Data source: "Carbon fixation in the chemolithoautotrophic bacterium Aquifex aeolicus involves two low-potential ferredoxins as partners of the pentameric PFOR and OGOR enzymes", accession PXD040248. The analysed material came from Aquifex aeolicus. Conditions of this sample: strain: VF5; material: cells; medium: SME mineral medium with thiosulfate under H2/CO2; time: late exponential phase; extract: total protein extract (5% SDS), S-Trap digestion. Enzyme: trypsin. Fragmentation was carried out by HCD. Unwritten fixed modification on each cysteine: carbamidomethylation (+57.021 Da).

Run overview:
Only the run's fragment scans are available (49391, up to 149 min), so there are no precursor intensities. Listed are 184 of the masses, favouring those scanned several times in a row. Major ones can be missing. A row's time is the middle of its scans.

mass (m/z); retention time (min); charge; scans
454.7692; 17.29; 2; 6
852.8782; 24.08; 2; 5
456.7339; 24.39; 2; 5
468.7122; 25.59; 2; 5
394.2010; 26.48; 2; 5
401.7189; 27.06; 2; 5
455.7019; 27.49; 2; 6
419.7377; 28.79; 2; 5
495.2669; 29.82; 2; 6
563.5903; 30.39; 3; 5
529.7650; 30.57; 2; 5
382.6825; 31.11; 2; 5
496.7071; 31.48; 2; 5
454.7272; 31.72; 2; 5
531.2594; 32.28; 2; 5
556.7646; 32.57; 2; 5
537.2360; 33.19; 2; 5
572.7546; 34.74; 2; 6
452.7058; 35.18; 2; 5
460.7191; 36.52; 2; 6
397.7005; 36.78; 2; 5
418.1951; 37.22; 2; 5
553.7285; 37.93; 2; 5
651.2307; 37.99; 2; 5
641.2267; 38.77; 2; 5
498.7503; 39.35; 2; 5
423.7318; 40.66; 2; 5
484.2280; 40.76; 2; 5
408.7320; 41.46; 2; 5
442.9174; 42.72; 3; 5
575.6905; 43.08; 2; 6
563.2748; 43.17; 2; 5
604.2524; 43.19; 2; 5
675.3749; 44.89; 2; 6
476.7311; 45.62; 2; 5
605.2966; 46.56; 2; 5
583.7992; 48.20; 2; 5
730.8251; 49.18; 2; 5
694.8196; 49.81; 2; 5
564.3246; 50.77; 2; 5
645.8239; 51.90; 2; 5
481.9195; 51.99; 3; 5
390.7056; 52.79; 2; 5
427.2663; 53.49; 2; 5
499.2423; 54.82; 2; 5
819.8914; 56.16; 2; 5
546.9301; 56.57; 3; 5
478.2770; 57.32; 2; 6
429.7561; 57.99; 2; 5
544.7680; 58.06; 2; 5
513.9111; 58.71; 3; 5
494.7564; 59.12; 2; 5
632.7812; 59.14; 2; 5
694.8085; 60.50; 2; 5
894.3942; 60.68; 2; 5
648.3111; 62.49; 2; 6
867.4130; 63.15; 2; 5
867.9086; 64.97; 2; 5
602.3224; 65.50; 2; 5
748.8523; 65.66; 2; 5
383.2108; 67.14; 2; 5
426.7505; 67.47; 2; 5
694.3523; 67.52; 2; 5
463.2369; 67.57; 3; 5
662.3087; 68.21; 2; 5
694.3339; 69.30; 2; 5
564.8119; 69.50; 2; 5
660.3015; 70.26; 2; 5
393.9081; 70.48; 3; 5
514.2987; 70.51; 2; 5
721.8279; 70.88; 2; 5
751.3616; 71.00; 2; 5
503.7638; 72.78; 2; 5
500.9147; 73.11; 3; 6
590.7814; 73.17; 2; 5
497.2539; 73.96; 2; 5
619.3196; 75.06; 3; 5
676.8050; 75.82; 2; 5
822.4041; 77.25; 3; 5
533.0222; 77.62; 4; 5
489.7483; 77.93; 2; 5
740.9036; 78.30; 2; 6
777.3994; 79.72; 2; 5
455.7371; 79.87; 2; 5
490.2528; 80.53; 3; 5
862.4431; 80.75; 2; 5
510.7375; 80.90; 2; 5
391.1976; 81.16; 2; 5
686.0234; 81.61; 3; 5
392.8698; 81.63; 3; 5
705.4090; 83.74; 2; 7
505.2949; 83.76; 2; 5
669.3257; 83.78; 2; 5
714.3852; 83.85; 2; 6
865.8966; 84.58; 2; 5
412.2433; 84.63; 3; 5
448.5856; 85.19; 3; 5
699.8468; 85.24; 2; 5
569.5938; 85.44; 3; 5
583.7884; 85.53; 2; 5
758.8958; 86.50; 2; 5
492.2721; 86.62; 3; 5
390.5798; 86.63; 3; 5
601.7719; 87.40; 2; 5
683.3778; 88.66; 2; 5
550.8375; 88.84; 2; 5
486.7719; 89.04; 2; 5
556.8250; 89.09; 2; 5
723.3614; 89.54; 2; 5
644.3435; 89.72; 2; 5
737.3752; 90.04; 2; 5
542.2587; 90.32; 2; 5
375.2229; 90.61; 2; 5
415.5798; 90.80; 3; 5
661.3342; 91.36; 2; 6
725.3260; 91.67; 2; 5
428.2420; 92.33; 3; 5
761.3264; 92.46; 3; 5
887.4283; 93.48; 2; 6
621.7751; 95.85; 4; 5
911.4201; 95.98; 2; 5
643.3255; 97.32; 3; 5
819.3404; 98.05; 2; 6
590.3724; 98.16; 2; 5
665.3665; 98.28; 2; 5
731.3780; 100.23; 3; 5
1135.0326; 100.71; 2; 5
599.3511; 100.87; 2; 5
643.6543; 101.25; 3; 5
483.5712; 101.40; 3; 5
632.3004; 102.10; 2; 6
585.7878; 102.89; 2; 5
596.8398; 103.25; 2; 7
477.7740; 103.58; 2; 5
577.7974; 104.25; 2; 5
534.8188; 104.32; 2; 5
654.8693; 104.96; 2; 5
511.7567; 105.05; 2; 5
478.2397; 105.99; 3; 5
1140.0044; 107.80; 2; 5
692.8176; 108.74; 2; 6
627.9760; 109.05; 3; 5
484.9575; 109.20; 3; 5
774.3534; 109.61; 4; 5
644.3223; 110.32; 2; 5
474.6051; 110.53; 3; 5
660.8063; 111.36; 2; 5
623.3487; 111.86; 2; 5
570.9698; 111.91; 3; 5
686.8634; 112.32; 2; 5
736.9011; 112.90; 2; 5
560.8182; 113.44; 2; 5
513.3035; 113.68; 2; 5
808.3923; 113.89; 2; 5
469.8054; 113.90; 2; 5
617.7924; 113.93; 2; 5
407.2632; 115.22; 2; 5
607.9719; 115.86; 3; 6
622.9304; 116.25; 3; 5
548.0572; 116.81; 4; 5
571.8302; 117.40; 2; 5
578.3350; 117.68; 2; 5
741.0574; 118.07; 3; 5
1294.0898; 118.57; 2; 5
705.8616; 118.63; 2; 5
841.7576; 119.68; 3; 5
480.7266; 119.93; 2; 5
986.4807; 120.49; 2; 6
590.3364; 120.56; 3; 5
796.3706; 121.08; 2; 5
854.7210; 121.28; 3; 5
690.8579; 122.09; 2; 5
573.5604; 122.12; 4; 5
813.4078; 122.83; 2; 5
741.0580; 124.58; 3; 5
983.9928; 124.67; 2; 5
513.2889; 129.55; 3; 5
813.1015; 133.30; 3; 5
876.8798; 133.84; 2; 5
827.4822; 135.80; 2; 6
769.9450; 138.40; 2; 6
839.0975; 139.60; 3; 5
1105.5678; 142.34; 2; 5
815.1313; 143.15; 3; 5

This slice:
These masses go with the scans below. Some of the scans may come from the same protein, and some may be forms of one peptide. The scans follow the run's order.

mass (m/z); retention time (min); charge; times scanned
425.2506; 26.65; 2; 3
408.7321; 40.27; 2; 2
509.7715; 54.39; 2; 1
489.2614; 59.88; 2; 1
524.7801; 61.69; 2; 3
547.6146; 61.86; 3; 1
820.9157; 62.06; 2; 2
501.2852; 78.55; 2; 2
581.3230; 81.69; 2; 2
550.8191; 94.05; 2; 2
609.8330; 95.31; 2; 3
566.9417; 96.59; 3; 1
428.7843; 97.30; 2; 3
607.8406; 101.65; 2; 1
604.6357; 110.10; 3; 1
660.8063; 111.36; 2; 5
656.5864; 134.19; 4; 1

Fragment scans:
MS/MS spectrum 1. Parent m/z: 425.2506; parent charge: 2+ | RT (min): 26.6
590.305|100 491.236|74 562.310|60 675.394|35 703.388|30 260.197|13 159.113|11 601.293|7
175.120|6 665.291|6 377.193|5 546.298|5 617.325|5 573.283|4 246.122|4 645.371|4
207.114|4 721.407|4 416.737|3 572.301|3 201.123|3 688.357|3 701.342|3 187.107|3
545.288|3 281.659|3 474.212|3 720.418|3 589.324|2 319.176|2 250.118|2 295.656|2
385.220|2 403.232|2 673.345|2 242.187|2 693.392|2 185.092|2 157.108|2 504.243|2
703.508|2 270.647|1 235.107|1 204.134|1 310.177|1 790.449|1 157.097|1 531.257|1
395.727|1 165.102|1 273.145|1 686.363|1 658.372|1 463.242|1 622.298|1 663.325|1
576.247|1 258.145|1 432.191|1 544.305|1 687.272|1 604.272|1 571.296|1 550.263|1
Shortlist:
1. RGYNVIK	secure
From: ATP synthase gamma chain (atpG, O67829)
Peak assignments:
- 242.187: y2-18
- 246.122: b4^2
- 260.197: y2
- 295.656: b5^2
- 310.177: y5-17^2
- 377.193: b3
- 416.737: prec-17^2
- 463.242: a4
- 474.212: b4-17
- 491.236: b4
- 562.310: a5
- 573.283: b5-17
- 590.305: b5
- 675.394: a6
- 686.363: b6-17
- 693.392: y6
- 703.388: b6

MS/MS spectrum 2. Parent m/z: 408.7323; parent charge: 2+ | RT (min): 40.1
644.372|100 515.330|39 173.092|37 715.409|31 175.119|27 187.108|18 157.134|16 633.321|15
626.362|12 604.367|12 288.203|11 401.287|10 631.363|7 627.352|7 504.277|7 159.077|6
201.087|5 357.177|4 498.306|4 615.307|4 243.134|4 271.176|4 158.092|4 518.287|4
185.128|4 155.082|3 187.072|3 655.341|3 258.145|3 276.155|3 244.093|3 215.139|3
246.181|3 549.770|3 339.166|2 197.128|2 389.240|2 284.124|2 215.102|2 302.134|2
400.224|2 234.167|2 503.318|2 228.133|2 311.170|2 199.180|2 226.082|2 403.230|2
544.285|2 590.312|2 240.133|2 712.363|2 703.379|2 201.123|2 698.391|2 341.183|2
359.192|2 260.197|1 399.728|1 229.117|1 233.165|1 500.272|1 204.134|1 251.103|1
Shortlist:
1. TAENLIR	secure
From: ATP synthase gamma chain (atpG, O67829)
Peak assignments:
- 155.082: b2-18
- 158.092: y1-17
- 173.092: b2
- 175.119: y1
- 201.087: internal-AE
- 226.082: internal-EN-18
- 228.133: internal-NL
- 244.093: internal-EN
- 271.176: y2-17
- 284.124: b3-18
- 288.203: y2
- 302.134: b3
- 339.166: internal-ENL-18
- 357.177: internal-ENL
- 399.728: prec-18^2
- 401.287: y3
- 498.306: y4-17
- 515.330: y4
- 626.362: y5-18
- 627.352: y5-17
- 644.372: y5
- 715.409: y6

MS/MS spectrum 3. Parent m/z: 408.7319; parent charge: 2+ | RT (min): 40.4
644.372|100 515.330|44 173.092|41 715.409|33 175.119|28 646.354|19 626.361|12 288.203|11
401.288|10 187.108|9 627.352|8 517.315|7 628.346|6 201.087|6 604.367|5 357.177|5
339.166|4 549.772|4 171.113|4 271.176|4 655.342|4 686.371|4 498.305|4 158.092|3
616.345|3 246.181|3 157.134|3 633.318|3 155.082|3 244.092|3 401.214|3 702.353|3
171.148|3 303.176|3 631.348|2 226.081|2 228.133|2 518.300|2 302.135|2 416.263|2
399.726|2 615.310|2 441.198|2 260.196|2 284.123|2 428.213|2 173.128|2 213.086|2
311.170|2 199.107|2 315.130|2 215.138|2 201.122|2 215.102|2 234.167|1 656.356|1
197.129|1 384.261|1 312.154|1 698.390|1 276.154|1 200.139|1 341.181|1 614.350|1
The same precursor as scan 2 and at about the same time. The peaks in common include that scan's b2, b3, y1, y2, y3, y4, y5 and y6.
Shortlist:
1. TAENLIR	secure
From: ATP synthase gamma chain (atpG, O67829)
Peak assignments:
- 155.082: b2-18
- 158.092: y1-17
- 173.092: b2
- 175.119: y1
- 200.139: internal-NL-28
- 201.087: internal-AE
- 226.081: internal-EN-18
- 228.133: internal-NL
- 244.092: internal-EN
- 271.176: y2-17
- 284.123: b3-18
- 288.203: y2
- 302.135: b3
- 315.130: internal-AEN
- 339.166: internal-ENL-18
- 357.177: internal-ENL
- 384.261: y3-17
- 399.726: prec-18^2
- 401.288: y3
- 428.213: internal-AENL
- 498.305: y4-17
- 515.330: y4
- 626.361: y5-18
- 627.352: y5-17
- 644.372: y5
- 698.390: y6-17
- 715.409: y6

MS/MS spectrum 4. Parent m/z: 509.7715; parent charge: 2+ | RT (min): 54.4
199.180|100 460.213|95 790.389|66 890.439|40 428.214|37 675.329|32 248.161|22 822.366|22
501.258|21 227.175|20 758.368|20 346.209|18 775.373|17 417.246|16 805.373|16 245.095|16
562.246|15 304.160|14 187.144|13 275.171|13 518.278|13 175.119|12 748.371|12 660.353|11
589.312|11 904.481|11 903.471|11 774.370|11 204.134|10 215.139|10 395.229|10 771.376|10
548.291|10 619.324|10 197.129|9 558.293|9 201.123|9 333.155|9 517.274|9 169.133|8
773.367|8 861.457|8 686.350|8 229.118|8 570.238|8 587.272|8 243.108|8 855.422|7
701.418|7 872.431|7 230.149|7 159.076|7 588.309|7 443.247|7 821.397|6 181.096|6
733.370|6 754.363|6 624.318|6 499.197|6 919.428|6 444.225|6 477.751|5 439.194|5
Shortlist:
1. KGFQYFTK	secure
From: ATP synthase gamma chain (atpG, O67829)
Peak assignments:
- 230.149: y2-18
- 248.161: y2
- 395.229: y3
- 444.225: b4-17
- 501.258: prec-17^2
- 558.293: y4
- 624.318: b5
- 686.350: y5
- 754.363: b6-17
- 771.376: b6
- 872.431: b7
- 890.439: y7
Looks chimeric with: GALDAAGVEGR (2+, m/z 508.26): y1 175.119, b5 428.214, y5 517.274, y6 588.309, y8 774.370

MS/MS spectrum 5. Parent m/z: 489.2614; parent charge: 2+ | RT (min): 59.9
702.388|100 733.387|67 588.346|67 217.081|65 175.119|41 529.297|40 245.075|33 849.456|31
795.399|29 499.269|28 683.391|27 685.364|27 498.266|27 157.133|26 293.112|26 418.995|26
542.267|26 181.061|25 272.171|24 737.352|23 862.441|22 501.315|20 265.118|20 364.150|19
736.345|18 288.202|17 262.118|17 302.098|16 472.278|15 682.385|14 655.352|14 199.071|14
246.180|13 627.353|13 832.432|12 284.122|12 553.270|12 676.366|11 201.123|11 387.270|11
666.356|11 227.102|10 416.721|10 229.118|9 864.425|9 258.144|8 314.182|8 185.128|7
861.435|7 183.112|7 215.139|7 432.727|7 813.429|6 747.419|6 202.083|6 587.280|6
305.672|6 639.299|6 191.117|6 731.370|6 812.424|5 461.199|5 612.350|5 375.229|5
Shortlist:
1. GAFNSNVIR	secure
From: ATP synthase gamma chain (atpG, O67829)
Peak assignments:
- 175.119: y1
- 288.202: y2
- 387.270: y3
- 416.721: y7-17^2
- 501.315: y4
- 588.346: y5
- 685.364: y6-17
- 702.388: y6
- 832.432: y7-17
- 849.456: y7

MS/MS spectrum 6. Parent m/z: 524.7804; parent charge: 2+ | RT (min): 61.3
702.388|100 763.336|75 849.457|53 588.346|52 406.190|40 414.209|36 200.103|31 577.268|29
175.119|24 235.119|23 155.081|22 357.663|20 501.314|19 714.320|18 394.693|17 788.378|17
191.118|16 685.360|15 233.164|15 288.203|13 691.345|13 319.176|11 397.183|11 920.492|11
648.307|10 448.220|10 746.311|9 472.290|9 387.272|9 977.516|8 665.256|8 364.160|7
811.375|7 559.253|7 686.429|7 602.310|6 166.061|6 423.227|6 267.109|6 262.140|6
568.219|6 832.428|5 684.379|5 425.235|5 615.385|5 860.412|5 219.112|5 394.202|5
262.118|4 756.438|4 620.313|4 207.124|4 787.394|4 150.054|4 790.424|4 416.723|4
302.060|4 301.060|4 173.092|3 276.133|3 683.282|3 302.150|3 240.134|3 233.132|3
Compared with scan 5, the neutral mass is about 71.04 Da heavier. The peaks in common include scan 5's y1, y2, y3, y4, y5, y6 and y7.
Shortlist:
1. AGAFNSNVIR	secure
From: ATP synthase gamma chain (atpG, O67829)
Peak assignments:
- 175.119: y1
- 200.103: b3
- 276.133: internal-GAF
- 288.203: y2
- 387.272: y3
- 416.723: y7-17^2
- 425.235: y7^2
- 501.314: y4
- 588.346: y5
- 684.379: y6-18
- 685.360: y6-17
- 702.388: y6
- 832.428: y7-17
- 849.457: y7
- 920.492: y8
- 977.516: y9

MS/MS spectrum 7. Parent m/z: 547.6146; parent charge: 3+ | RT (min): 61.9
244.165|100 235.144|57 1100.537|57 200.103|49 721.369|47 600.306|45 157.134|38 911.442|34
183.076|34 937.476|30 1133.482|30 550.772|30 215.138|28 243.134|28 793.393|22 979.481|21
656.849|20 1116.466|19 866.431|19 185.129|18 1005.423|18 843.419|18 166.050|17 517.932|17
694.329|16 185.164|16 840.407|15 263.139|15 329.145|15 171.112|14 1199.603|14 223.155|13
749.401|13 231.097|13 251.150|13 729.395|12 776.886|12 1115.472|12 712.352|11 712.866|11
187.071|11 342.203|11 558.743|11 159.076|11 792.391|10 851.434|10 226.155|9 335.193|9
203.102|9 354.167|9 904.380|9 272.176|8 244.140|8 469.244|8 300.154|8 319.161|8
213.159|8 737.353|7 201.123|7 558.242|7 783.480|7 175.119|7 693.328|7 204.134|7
Shortlist:
1. AQELVYASRPYSEK	probable
From: ATP synthase gamma chain (atpG, O67829)
Peak assignments:
- 183.076: b2-17
- 200.103: b2
- 329.145: b3
- 342.203: internal-ELV
- 469.244: y8^2
- 550.772: y9^2
- 600.306: y10^2
- 656.849: y11^2
- 721.369: y12^2
- 776.886: y13-17^2
- 866.431: y7
- 937.476: y8
- 1100.537: y9
- 1199.603: y10

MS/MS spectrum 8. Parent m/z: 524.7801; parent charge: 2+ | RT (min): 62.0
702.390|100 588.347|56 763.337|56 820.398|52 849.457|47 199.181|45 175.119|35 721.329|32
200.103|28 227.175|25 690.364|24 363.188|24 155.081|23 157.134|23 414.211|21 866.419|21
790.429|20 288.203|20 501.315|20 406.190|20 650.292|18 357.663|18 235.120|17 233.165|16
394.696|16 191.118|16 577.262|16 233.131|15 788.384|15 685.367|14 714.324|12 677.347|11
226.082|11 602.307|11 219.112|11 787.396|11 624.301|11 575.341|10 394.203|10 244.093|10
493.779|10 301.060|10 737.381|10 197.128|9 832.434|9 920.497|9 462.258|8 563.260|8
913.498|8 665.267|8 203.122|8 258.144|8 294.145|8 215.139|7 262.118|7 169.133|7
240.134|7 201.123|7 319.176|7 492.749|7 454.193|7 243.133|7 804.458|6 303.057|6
Same precursor as scan 6. Recurring here: scan 6's b3, y1, y2, y4, y5, y6, y7 and y8.
Shortlist:
1. AGAFNSNVIR	secure
From: ATP synthase gamma chain (atpG, O67829)
Peak assignments:
- 175.119: y1
- 200.103: b3
- 288.203: y2
- 501.315: y4
- 588.347: y5
- 685.367: y6-17
- 702.390: y6
- 832.434: y7-17
- 849.457: y7
- 920.497: y8

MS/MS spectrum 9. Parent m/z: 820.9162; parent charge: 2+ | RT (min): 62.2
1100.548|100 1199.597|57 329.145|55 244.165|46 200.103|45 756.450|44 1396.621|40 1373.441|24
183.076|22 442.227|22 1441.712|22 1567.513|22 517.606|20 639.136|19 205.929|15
Same neutral mass as scan 7, at another charge and at about the same time. The peaks in common include scan 7's b2, b3, y9 and y10.
Shortlist:
1. AQELVYASRPYSEK	probable
From: ATP synthase gamma chain (atpG, O67829)
Peak assignments:
- 183.076: b2-17
- 200.103: b2
- 329.145: b3
- 442.227: b4
- 1100.548: y9
- 1199.597: y10
- 1441.712: y12

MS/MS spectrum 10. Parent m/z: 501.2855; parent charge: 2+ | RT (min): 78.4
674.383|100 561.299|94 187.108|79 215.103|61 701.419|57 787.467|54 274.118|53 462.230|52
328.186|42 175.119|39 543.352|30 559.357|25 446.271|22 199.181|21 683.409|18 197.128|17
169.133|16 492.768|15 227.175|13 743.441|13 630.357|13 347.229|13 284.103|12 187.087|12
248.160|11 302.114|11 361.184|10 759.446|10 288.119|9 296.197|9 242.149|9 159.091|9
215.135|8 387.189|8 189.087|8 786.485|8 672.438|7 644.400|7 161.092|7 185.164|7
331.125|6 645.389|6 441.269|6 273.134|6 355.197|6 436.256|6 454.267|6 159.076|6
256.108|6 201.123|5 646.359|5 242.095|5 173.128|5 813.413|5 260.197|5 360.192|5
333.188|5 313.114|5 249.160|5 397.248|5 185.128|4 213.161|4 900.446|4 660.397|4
Shortlist:
1. DVILVTADR	secure
From: ATP synthase gamma chain (atpG, O67829)
Peak assignments:
- 173.128: internal-VT-28
- 175.119: y1
- 185.164: internal-VI-28
- 187.108: a2
- 199.181: internal-IL-28
- 201.123: internal-VT
- 213.161: internal-VI
- 215.103: b2
- 227.175: internal-IL
- 288.119: internal-TAD
- 328.186: b3
- 361.184: y3
- 387.189: internal-VTAD
- 441.269: b4
- 462.230: y4
- 492.768: prec-17^2
- 561.299: y5
- 674.383: y6
- 787.467: y7

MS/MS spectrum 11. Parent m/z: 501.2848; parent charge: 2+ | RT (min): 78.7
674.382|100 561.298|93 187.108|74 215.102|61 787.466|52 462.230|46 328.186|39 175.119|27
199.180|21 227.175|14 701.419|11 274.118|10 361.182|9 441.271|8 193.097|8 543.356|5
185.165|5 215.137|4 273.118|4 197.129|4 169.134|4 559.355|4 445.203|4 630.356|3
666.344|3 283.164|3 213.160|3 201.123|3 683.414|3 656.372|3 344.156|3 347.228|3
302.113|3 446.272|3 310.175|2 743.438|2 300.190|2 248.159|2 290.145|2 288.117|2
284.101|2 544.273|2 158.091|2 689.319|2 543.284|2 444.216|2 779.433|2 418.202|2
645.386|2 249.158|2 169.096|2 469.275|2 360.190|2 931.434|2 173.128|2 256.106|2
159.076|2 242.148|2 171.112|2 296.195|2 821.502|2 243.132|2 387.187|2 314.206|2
Same precursor as scan 10 and at about the same time. The peaks in common include that scan's b3, b4, y1, y3, y4, y5, y6 and y7.
Shortlist:
1. DVILVTADR	secure
From: ATP synthase gamma chain (atpG, O67829)
Peak assignments:
- 158.091: y1-17
- 173.128: internal-VT-28
- 175.119: y1
- 185.165: internal-VI-28
- 187.108: a2
- 199.180: internal-IL-28
- 201.123: internal-VT
- 213.160: internal-VI
- 215.102: b2
- 227.175: internal-IL
- 273.118: y2-17
- 288.117: internal-TAD
- 290.145: y2
- 296.195: internal-LVT-18
- 300.190: a3
- 310.175: b3-18
- 314.206: internal-LVT
- 328.186: b3
- 344.156: y3-17
- 361.182: y3
- 387.187: internal-VTAD
- 441.271: b4
- 444.216: y4-18
- 445.203: y4-17
- 462.230: y4
- 543.284: y5-18
- 544.273: y5-17
- 561.298: y5
- 656.372: y6-18
- 674.382: y6
- 787.466: y7

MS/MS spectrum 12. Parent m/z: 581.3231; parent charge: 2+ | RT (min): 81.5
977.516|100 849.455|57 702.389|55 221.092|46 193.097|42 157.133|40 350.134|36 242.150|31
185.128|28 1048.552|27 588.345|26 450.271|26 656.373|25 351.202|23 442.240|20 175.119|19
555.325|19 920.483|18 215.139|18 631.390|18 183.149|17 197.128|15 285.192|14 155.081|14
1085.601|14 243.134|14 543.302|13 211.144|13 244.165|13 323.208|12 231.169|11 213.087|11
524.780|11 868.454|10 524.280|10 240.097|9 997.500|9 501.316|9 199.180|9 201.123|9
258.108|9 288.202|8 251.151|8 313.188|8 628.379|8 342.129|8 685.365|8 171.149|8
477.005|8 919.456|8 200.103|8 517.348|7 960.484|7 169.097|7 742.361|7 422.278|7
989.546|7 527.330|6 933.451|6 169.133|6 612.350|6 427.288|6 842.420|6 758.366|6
Relative to scan 6, the neutral mass is about 113.09 Da heavier. Shared peaks include scan 6's y1, y2, y4, y5, y6, y7 and y9. Moved by the same mass: scan 6's b3 to 313.188 (b4 here).
Shortlist:
1. LAGAFNSNVIR	secure
From: ATP synthase gamma chain (atpG, O67829)
Peak assignments:
- 157.133: a2
- 175.119: y1
- 185.128: b2
- 200.103: internal-AGA
- 242.150: b3
- 285.192: a4
- 288.202: y2
- 313.188: b4
- 442.240: b5-18
- 501.316: y4
- 524.780: y10^2
- 588.345: y5
- 685.365: y6-17
- 702.389: y6
- 849.455: y7
- 960.484: y9-17
- 977.516: y9
- 1048.552: y10

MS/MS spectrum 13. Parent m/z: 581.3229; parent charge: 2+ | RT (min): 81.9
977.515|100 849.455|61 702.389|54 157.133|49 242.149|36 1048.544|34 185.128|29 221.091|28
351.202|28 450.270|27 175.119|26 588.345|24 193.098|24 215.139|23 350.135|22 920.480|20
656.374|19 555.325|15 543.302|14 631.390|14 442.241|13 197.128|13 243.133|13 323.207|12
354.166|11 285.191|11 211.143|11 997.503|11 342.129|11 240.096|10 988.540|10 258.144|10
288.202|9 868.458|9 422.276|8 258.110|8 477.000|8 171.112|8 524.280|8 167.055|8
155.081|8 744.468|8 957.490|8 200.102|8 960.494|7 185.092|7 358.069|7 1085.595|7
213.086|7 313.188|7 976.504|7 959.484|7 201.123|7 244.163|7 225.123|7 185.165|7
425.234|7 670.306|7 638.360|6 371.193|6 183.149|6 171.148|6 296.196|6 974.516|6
Same precursor as scan 12 and at about the same time. Shared peaks include that scan's b4, y1, y2, y5, y6, y7, y9 and y10.
Shortlist:
1. LAGAFNSNVIR	secure
From: ATP synthase gamma chain (atpG, O67829)
Peak assignments:
- 157.133: a2
- 175.119: y1
- 185.128: b2
- 200.102: internal-AGA
- 242.149: b3
- 285.191: a4
- 288.202: y2
- 313.188: b4
- 425.234: y7^2
- 442.241: b5-18
- 588.345: y5
- 702.389: y6
- 849.455: y7
- 960.494: y9-17
- 977.515: y9
- 1048.544: y10

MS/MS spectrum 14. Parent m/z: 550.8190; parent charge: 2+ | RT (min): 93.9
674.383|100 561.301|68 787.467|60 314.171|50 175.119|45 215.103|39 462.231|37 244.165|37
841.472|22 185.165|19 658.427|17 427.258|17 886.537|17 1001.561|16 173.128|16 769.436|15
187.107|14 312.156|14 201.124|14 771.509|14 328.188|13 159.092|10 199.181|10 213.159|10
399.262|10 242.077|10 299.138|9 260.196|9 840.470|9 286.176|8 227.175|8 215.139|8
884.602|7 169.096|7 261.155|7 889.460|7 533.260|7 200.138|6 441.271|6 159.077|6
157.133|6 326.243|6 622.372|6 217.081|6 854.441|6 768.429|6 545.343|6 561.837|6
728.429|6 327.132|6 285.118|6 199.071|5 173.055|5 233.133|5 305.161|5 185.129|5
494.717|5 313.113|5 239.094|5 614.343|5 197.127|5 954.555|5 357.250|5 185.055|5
Relative to scan 10, the neutral mass is about 99.07 Da heavier. Recurring here: scan 10's y1, y4, y5, y6 and y7. Shifted by that mass: that scan's b2 to 314.171 (b3 here), b3 to 427.258 (b4 here).
Shortlist:
1. VDVILVTADR	secure
From: ATP synthase gamma chain (atpG, O67829)
Peak assignments:
- 173.128: internal-VT-28
- 175.119: y1
- 185.165: internal-VI-28
- 187.107: a2
- 199.181: internal-IL-28
- 201.124: internal-VT
- 213.159: internal-VI
- 215.103: b2
- 227.175: internal-IL
- 286.176: a3
- 314.171: b3
- 326.243: internal-VIL
- 328.188: internal-DVI
- 399.262: a4
- 427.258: b4
- 441.271: internal-DVIL
- 462.231: y4
- 561.301: y5
- 674.383: y6
- 787.467: y7
- 886.537: y8
- 1001.561: y9

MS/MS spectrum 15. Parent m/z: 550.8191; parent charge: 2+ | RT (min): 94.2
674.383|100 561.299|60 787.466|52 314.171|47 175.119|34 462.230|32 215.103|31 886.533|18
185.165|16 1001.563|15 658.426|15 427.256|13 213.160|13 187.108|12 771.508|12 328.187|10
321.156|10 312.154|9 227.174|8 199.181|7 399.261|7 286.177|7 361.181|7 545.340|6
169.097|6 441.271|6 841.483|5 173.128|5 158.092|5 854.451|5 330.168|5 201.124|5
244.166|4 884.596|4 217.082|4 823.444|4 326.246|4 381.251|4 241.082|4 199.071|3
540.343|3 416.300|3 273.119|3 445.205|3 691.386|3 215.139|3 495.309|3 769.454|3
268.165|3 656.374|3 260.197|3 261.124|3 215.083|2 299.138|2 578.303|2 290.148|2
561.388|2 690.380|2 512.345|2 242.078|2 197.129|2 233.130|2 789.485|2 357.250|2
The same precursor as scan 14 and at about the same time. Recurring here: that scan's b4, y1, y4, y5, y6, y7, y8 and y9.
Shortlist:
1. VDVILVTADR	secure
From: ATP synthase gamma chain (atpG, O67829)
Peak assignments:
- 158.092: y1-17
- 173.128: internal-VT-28
- 175.119: y1
- 185.165: internal-VI-28
- 187.108: a2
- 199.181: internal-IL-28
- 201.124: internal-VT
- 213.160: internal-VI
- 215.103: b2
- 227.174: internal-IL
- 273.119: y2-17
- 286.177: a3
- 290.148: y2
- 314.171: b3
- 326.246: internal-VIL
- 328.187: internal-DVI
- 361.181: y3
- 399.261: a4
- 427.256: b4
- 441.271: internal-DVIL
- 445.205: y4-17
- 462.230: y4
- 512.345: a5
- 540.343: b5
- 561.299: y5
- 656.374: y6-18
- 674.383: y6
- 769.454: y7-18
- 787.466: y7
- 886.533: y8
- 1001.563: y9

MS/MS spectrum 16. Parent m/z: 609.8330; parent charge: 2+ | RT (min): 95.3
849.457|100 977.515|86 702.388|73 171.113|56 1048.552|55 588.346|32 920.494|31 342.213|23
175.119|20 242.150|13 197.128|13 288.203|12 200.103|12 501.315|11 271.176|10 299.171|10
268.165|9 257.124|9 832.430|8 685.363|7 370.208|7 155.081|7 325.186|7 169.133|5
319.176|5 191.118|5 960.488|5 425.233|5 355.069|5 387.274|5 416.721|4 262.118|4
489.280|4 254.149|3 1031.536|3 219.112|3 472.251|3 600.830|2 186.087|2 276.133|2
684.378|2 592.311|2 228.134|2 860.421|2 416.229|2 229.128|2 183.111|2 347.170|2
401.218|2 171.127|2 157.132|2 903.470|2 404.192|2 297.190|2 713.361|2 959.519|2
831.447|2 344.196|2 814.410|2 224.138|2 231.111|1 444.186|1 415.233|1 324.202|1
Compared with scan 12, the neutral mass is about 57.02 Da heavier. Recurring here: scan 12's y1, y2, y4, y5, y6, y7, y9 and y10. Moved by the same mass: that scan's b2 to 242.150 (b3 here), b3 to 299.171 (b4 here), b4 to 370.208 (b5 here).
Shortlist:
1. GLAGAFNSNVIR	secure
From: ATP synthase gamma chain (atpG, O67829)
Peak assignments:
- 171.113: b2
- 175.119: y1
- 191.118: internal-AF-28
- 200.103: internal-AGA
- 219.112: internal-AF
- 224.138: b3-18
- 242.150: b3
- 262.118: internal-FN
- 271.176: y2-17
- 276.133: internal-GAF
- 288.203: y2
- 299.171: b4
- 342.213: a5
- 347.170: internal-AGAF
- 370.208: b5
- 387.274: y3
- 416.229: y7-18^2
- 416.721: y7-17^2
- 425.233: y7^2
- 501.315: y4
- 588.346: y5
- 600.830: prec-18^2
- 684.378: y6-18
- 685.363: y6-17
- 702.388: y6
- 831.447: y7-18
- 832.430: y7-17
- 849.457: y7
- 903.470: y8-17
- 920.494: y8
- 960.488: y9-17
- 977.515: y9
- 1031.536: y10-17
- 1048.552: y10

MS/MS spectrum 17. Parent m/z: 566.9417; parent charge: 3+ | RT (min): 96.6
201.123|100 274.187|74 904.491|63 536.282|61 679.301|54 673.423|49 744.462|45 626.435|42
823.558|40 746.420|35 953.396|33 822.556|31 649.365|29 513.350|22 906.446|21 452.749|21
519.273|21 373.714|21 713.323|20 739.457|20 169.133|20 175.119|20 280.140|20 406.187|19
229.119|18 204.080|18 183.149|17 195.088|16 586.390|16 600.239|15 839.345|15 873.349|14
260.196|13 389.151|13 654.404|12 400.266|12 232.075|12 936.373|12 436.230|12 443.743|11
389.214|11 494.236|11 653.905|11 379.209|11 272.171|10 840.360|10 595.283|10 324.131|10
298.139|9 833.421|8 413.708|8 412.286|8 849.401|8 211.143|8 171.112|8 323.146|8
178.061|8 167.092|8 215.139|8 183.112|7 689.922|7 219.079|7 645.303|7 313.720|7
Shortlist:
1. AAHVDTEDNPLFDVR	secure
From: ATP synthase gamma chain (atpG, O67829)
Peak assignments:
- 175.119: y1
- 274.187: y2
- 280.140: b3
- 373.714: y6^2
- 379.209: b4
- 389.214: y3
- 494.236: b5
- 536.282: y4
- 595.283: b6
- 649.365: y5
- 713.323: b13^2
- 746.420: y6
- 839.345: b8
- 936.373: b9-17
- 953.396: b9

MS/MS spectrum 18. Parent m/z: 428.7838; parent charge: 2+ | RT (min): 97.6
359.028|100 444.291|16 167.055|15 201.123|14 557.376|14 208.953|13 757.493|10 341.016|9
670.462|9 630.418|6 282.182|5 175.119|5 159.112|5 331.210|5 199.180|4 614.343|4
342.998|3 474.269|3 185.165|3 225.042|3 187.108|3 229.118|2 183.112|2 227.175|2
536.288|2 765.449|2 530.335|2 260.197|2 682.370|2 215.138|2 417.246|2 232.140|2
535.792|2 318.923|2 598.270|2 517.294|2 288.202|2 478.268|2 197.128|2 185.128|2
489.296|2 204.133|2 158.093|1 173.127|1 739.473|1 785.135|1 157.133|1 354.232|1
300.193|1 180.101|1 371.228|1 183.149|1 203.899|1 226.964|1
Shortlist:
1. VSLILVGR	secure
From: ATP synthase gamma chain (atpG, O67829)
Peak assignments:
- 158.093: y1-17
- 159.112: a2
- 175.119: y1
- 187.108: b2
- 232.140: y2
- 282.182: b3-18
- 300.193: b3
- 331.210: y3
- 444.291: y4
- 557.376: y5
- 670.462: y6
- 739.473: y7-18
- 757.493: y7

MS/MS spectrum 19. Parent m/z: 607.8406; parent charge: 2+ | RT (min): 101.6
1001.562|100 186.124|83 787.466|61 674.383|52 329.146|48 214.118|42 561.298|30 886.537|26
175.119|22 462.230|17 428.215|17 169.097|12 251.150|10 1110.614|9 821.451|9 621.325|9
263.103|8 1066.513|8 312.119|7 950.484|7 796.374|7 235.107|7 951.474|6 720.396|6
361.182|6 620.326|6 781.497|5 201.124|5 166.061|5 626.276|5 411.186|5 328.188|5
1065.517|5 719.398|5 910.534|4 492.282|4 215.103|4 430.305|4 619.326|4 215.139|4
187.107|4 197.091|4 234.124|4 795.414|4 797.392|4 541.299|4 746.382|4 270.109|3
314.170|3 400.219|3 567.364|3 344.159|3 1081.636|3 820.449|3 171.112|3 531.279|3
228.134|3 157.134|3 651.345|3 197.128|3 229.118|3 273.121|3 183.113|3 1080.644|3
Compared with scan 15, the neutral mass is about 114.04 Da heavier. Recurring here: scan 15's y1, y3, y4, y5, y6, y7, y8 and y9. Moved by the same mass: that scan's b2 to 329.146 (b3 here), b3 to 428.215 (b4 here), b4 to 541.299 (b5 here).
Shortlist:
1. NVDVILVTADR	secure
From: ATP synthase gamma chain (atpG, O67829)
Peak assignments:
- 175.119: y1
- 183.113: internal-VT-18
- 186.124: a2
- 187.107: internal-VD-28
- 197.091: b2-17
- 201.124: internal-VT
- 214.118: b2
- 215.103: internal-VD
- 273.121: y2-17
- 312.119: b3-17
- 314.170: internal-VDV
- 328.188: internal-DVI
- 329.146: b3
- 344.159: y3-17
- 361.182: y3
- 400.219: a4
- 411.186: b4-17
- 428.215: b4
- 462.230: y4
- 492.282: y9-18^2
- 541.299: b5
- 561.298: y5
- 674.383: y6
- 787.466: y7
- 886.537: y8
- 1001.562: y9

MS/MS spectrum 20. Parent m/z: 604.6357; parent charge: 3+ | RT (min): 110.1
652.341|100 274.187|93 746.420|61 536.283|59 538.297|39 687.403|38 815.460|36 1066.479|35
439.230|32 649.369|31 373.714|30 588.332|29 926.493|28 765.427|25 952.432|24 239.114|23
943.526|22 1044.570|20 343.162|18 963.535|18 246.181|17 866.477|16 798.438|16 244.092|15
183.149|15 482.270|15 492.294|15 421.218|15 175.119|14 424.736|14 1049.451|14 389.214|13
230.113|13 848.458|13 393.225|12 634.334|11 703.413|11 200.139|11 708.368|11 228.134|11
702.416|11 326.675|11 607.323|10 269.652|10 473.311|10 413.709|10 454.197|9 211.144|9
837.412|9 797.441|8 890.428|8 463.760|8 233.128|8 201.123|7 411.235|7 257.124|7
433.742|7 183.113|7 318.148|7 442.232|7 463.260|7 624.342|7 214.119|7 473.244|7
Compared with scan 17, the neutral mass is about 113.08 Da heavier. Recurring here: scan 17's y1, y2, y3, y4, y5, y6 and y6^2. Moved by the same mass: that scan's b3 to 393.225 (b4 here), b4 to 492.294 (b5 here), b5 to 607.323 (b6 here), b6 to 708.368 (b7 here), b8 to 952.432 (b9 here).
Shortlist:
1. LAAHVDTEDNPLFDVR	secure
From: ATP synthase gamma chain (atpG, O67829)
Peak assignments:
- 175.119: y1
- 274.187: y2
- 373.714: y6^2
- 389.214: y3
- 393.225: b4
- 492.294: b5
- 536.283: y4
- 607.323: b6
- 649.369: y5
- 708.368: b7
- 746.420: y6
- 837.412: b8
- 952.432: b9
- 1049.451: b10-17
- 1066.479: b10

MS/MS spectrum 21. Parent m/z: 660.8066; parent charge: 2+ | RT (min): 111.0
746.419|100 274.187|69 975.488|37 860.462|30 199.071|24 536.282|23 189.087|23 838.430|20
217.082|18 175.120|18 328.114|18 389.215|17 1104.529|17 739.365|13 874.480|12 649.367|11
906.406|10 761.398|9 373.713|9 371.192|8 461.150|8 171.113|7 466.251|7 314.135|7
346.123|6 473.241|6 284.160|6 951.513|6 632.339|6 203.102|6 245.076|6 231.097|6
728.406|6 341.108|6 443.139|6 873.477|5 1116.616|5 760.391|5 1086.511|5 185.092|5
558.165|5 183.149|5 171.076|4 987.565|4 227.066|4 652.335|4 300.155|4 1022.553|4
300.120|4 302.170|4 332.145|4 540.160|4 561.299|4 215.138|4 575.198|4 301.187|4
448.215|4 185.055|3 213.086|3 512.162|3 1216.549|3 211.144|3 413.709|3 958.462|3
Compared with scan 17, the neutral mass is about 378.20 Da lighter. Recurring here: scan 17's y1, y2, y3, y4, y5, y6 and y6^2. Moved by the same mass: scan 17's b6 to 217.082 (b2 here), b8 to 461.150 (b4 here), b9 to 575.198 (b5 here).
Shortlist:
1. DTEDNPLFDVR	secure
From: ATP synthase gamma chain (atpG, O67829)
Peak assignments:
- 175.120: y1
- 183.149: internal-PL-28
- 189.087: a2
- 199.071: b2-18
- 203.102: internal-TE-28
- 211.144: internal-PL
- 213.086: internal-TE-18
- 217.082: b2
- 227.066: internal-ED-18
- 231.097: internal-TE
- 245.076: internal-ED
- 274.187: y2
- 328.114: b3-18
- 346.123: b3
- 373.713: y6^2
- 389.215: y3
- 443.139: b4-18
- 461.150: b4
- 473.241: internal-PLFD
- 536.282: y4
- 558.165: b5-17
- 575.198: b5
- 632.339: y5-17
- 649.367: y5
- 728.406: y6-18
- 746.419: y6
- 860.462: y7
- 958.462: y8-17
- 975.488: y8
- 1086.511: y9-18
- 1104.529: y9

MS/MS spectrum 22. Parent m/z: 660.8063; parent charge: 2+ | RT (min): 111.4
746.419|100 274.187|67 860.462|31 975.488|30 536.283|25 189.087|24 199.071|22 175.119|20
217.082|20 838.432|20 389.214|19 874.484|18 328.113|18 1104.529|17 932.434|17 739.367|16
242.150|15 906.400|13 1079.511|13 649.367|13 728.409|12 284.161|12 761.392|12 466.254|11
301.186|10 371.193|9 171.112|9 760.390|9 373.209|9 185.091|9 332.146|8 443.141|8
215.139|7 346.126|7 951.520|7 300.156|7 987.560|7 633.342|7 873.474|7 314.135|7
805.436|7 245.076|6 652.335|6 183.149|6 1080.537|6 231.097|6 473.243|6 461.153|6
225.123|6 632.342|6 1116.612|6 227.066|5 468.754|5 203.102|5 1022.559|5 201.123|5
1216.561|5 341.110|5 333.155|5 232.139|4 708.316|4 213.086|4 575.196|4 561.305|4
The same precursor as scan 21 and at about the same time. The peaks in common include scan 21's y2, y3, y4, y5, y6, y7, y8 and y9.
Shortlist:
1. DTEDNPLFDVR	secure
From: ATP synthase gamma chain (atpG, O67829)
Peak assignments:
- 175.119: y1
- 189.087: a2
- 199.071: b2-18
- 203.102: internal-TE-28
- 213.086: internal-TE-18
- 217.082: b2
- 227.066: internal-ED-18
- 231.097: internal-TE
- 245.076: internal-ED
- 274.187: y2
- 328.113: b3-18
- 346.126: b3
- 389.214: y3
- 443.141: b4-18
- 461.153: b4
- 536.283: y4
- 575.196: b5
- 632.342: y5-17
- 649.367: y5
- 728.409: y6-18
- 746.419: y6
- 860.462: y7
- 975.488: y8
- 1104.529: y9

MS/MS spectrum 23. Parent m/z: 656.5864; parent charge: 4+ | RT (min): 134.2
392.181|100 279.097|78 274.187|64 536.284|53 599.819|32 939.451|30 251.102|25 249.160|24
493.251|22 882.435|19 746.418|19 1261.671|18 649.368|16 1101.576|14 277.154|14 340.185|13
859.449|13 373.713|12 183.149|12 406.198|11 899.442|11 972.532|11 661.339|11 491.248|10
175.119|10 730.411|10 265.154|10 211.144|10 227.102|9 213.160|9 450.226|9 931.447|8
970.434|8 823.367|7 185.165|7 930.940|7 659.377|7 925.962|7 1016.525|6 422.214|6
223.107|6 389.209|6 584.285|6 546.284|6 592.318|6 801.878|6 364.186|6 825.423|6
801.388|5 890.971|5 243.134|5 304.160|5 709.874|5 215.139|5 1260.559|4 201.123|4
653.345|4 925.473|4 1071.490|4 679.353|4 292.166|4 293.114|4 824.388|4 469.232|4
Against scan 20, this peptide measures about 811.43 Da heavier. Recurring here: scan 20's y1, y2, y3, y4, y5, y6 and y6^2.
Shortlist:
1. LYELVGHLAAHVDTEDNPLFDVR	probable
From: ATP synthase gamma chain (atpG, O67829)
Peak assignments:
- 175.119: y1
- 249.160: a2
- 274.187: y2
- 277.154: b2
- 373.713: y6^2
- 389.209: y3
- 406.198: b3
- 536.284: y4
- 649.368: y5
- 709.874: b13^2
- 746.418: y6
- 882.435: b16^2
- 930.940: b17-17^2
- 931.447: b17-17^2 M+1
- 939.451: b17^2

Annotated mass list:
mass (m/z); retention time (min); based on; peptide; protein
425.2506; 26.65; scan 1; RGYNVIK; atpG
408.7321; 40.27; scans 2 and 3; TAENLIR; atpG
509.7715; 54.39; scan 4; KGFQYFTK; atpG
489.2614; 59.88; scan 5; GAFNSNVIR; atpG
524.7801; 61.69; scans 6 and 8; AGAFNSNVIR; atpG
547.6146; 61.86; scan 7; AQELVYASRPYSEK; atpG
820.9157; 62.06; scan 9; AQELVYASRPYSEK; atpG
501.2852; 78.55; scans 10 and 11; DVILVTADR; atpG
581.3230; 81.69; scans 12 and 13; LAGAFNSNVIR; atpG
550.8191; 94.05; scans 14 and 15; VDVILVTADR; atpG
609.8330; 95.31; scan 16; GLAGAFNSNVIR; atpG
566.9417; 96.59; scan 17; AAHVDTEDNPLFDVR; atpG
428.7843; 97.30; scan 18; VSLILVGR; atpG
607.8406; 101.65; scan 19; NVDVILVTADR; atpG
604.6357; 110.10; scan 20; LAAHVDTEDNPLFDVR; atpG
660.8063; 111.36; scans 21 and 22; DTEDNPLFDVR; atpG
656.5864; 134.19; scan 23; LYELVGHLAAHVDTEDNPLFDVR; atpG

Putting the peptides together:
- Scans 1, 2, 3, 4, 5, 6, 7, 8, 9, 10, 11, 12, 13, 14, 15, 16, 17, 18, 19, 20, 21, 22 and 23: 16 peptides of ATP synthase gamma chain (atpG, O67829). These scans cover residues 37-73, 77-106 and 115-137 of its 291 residues.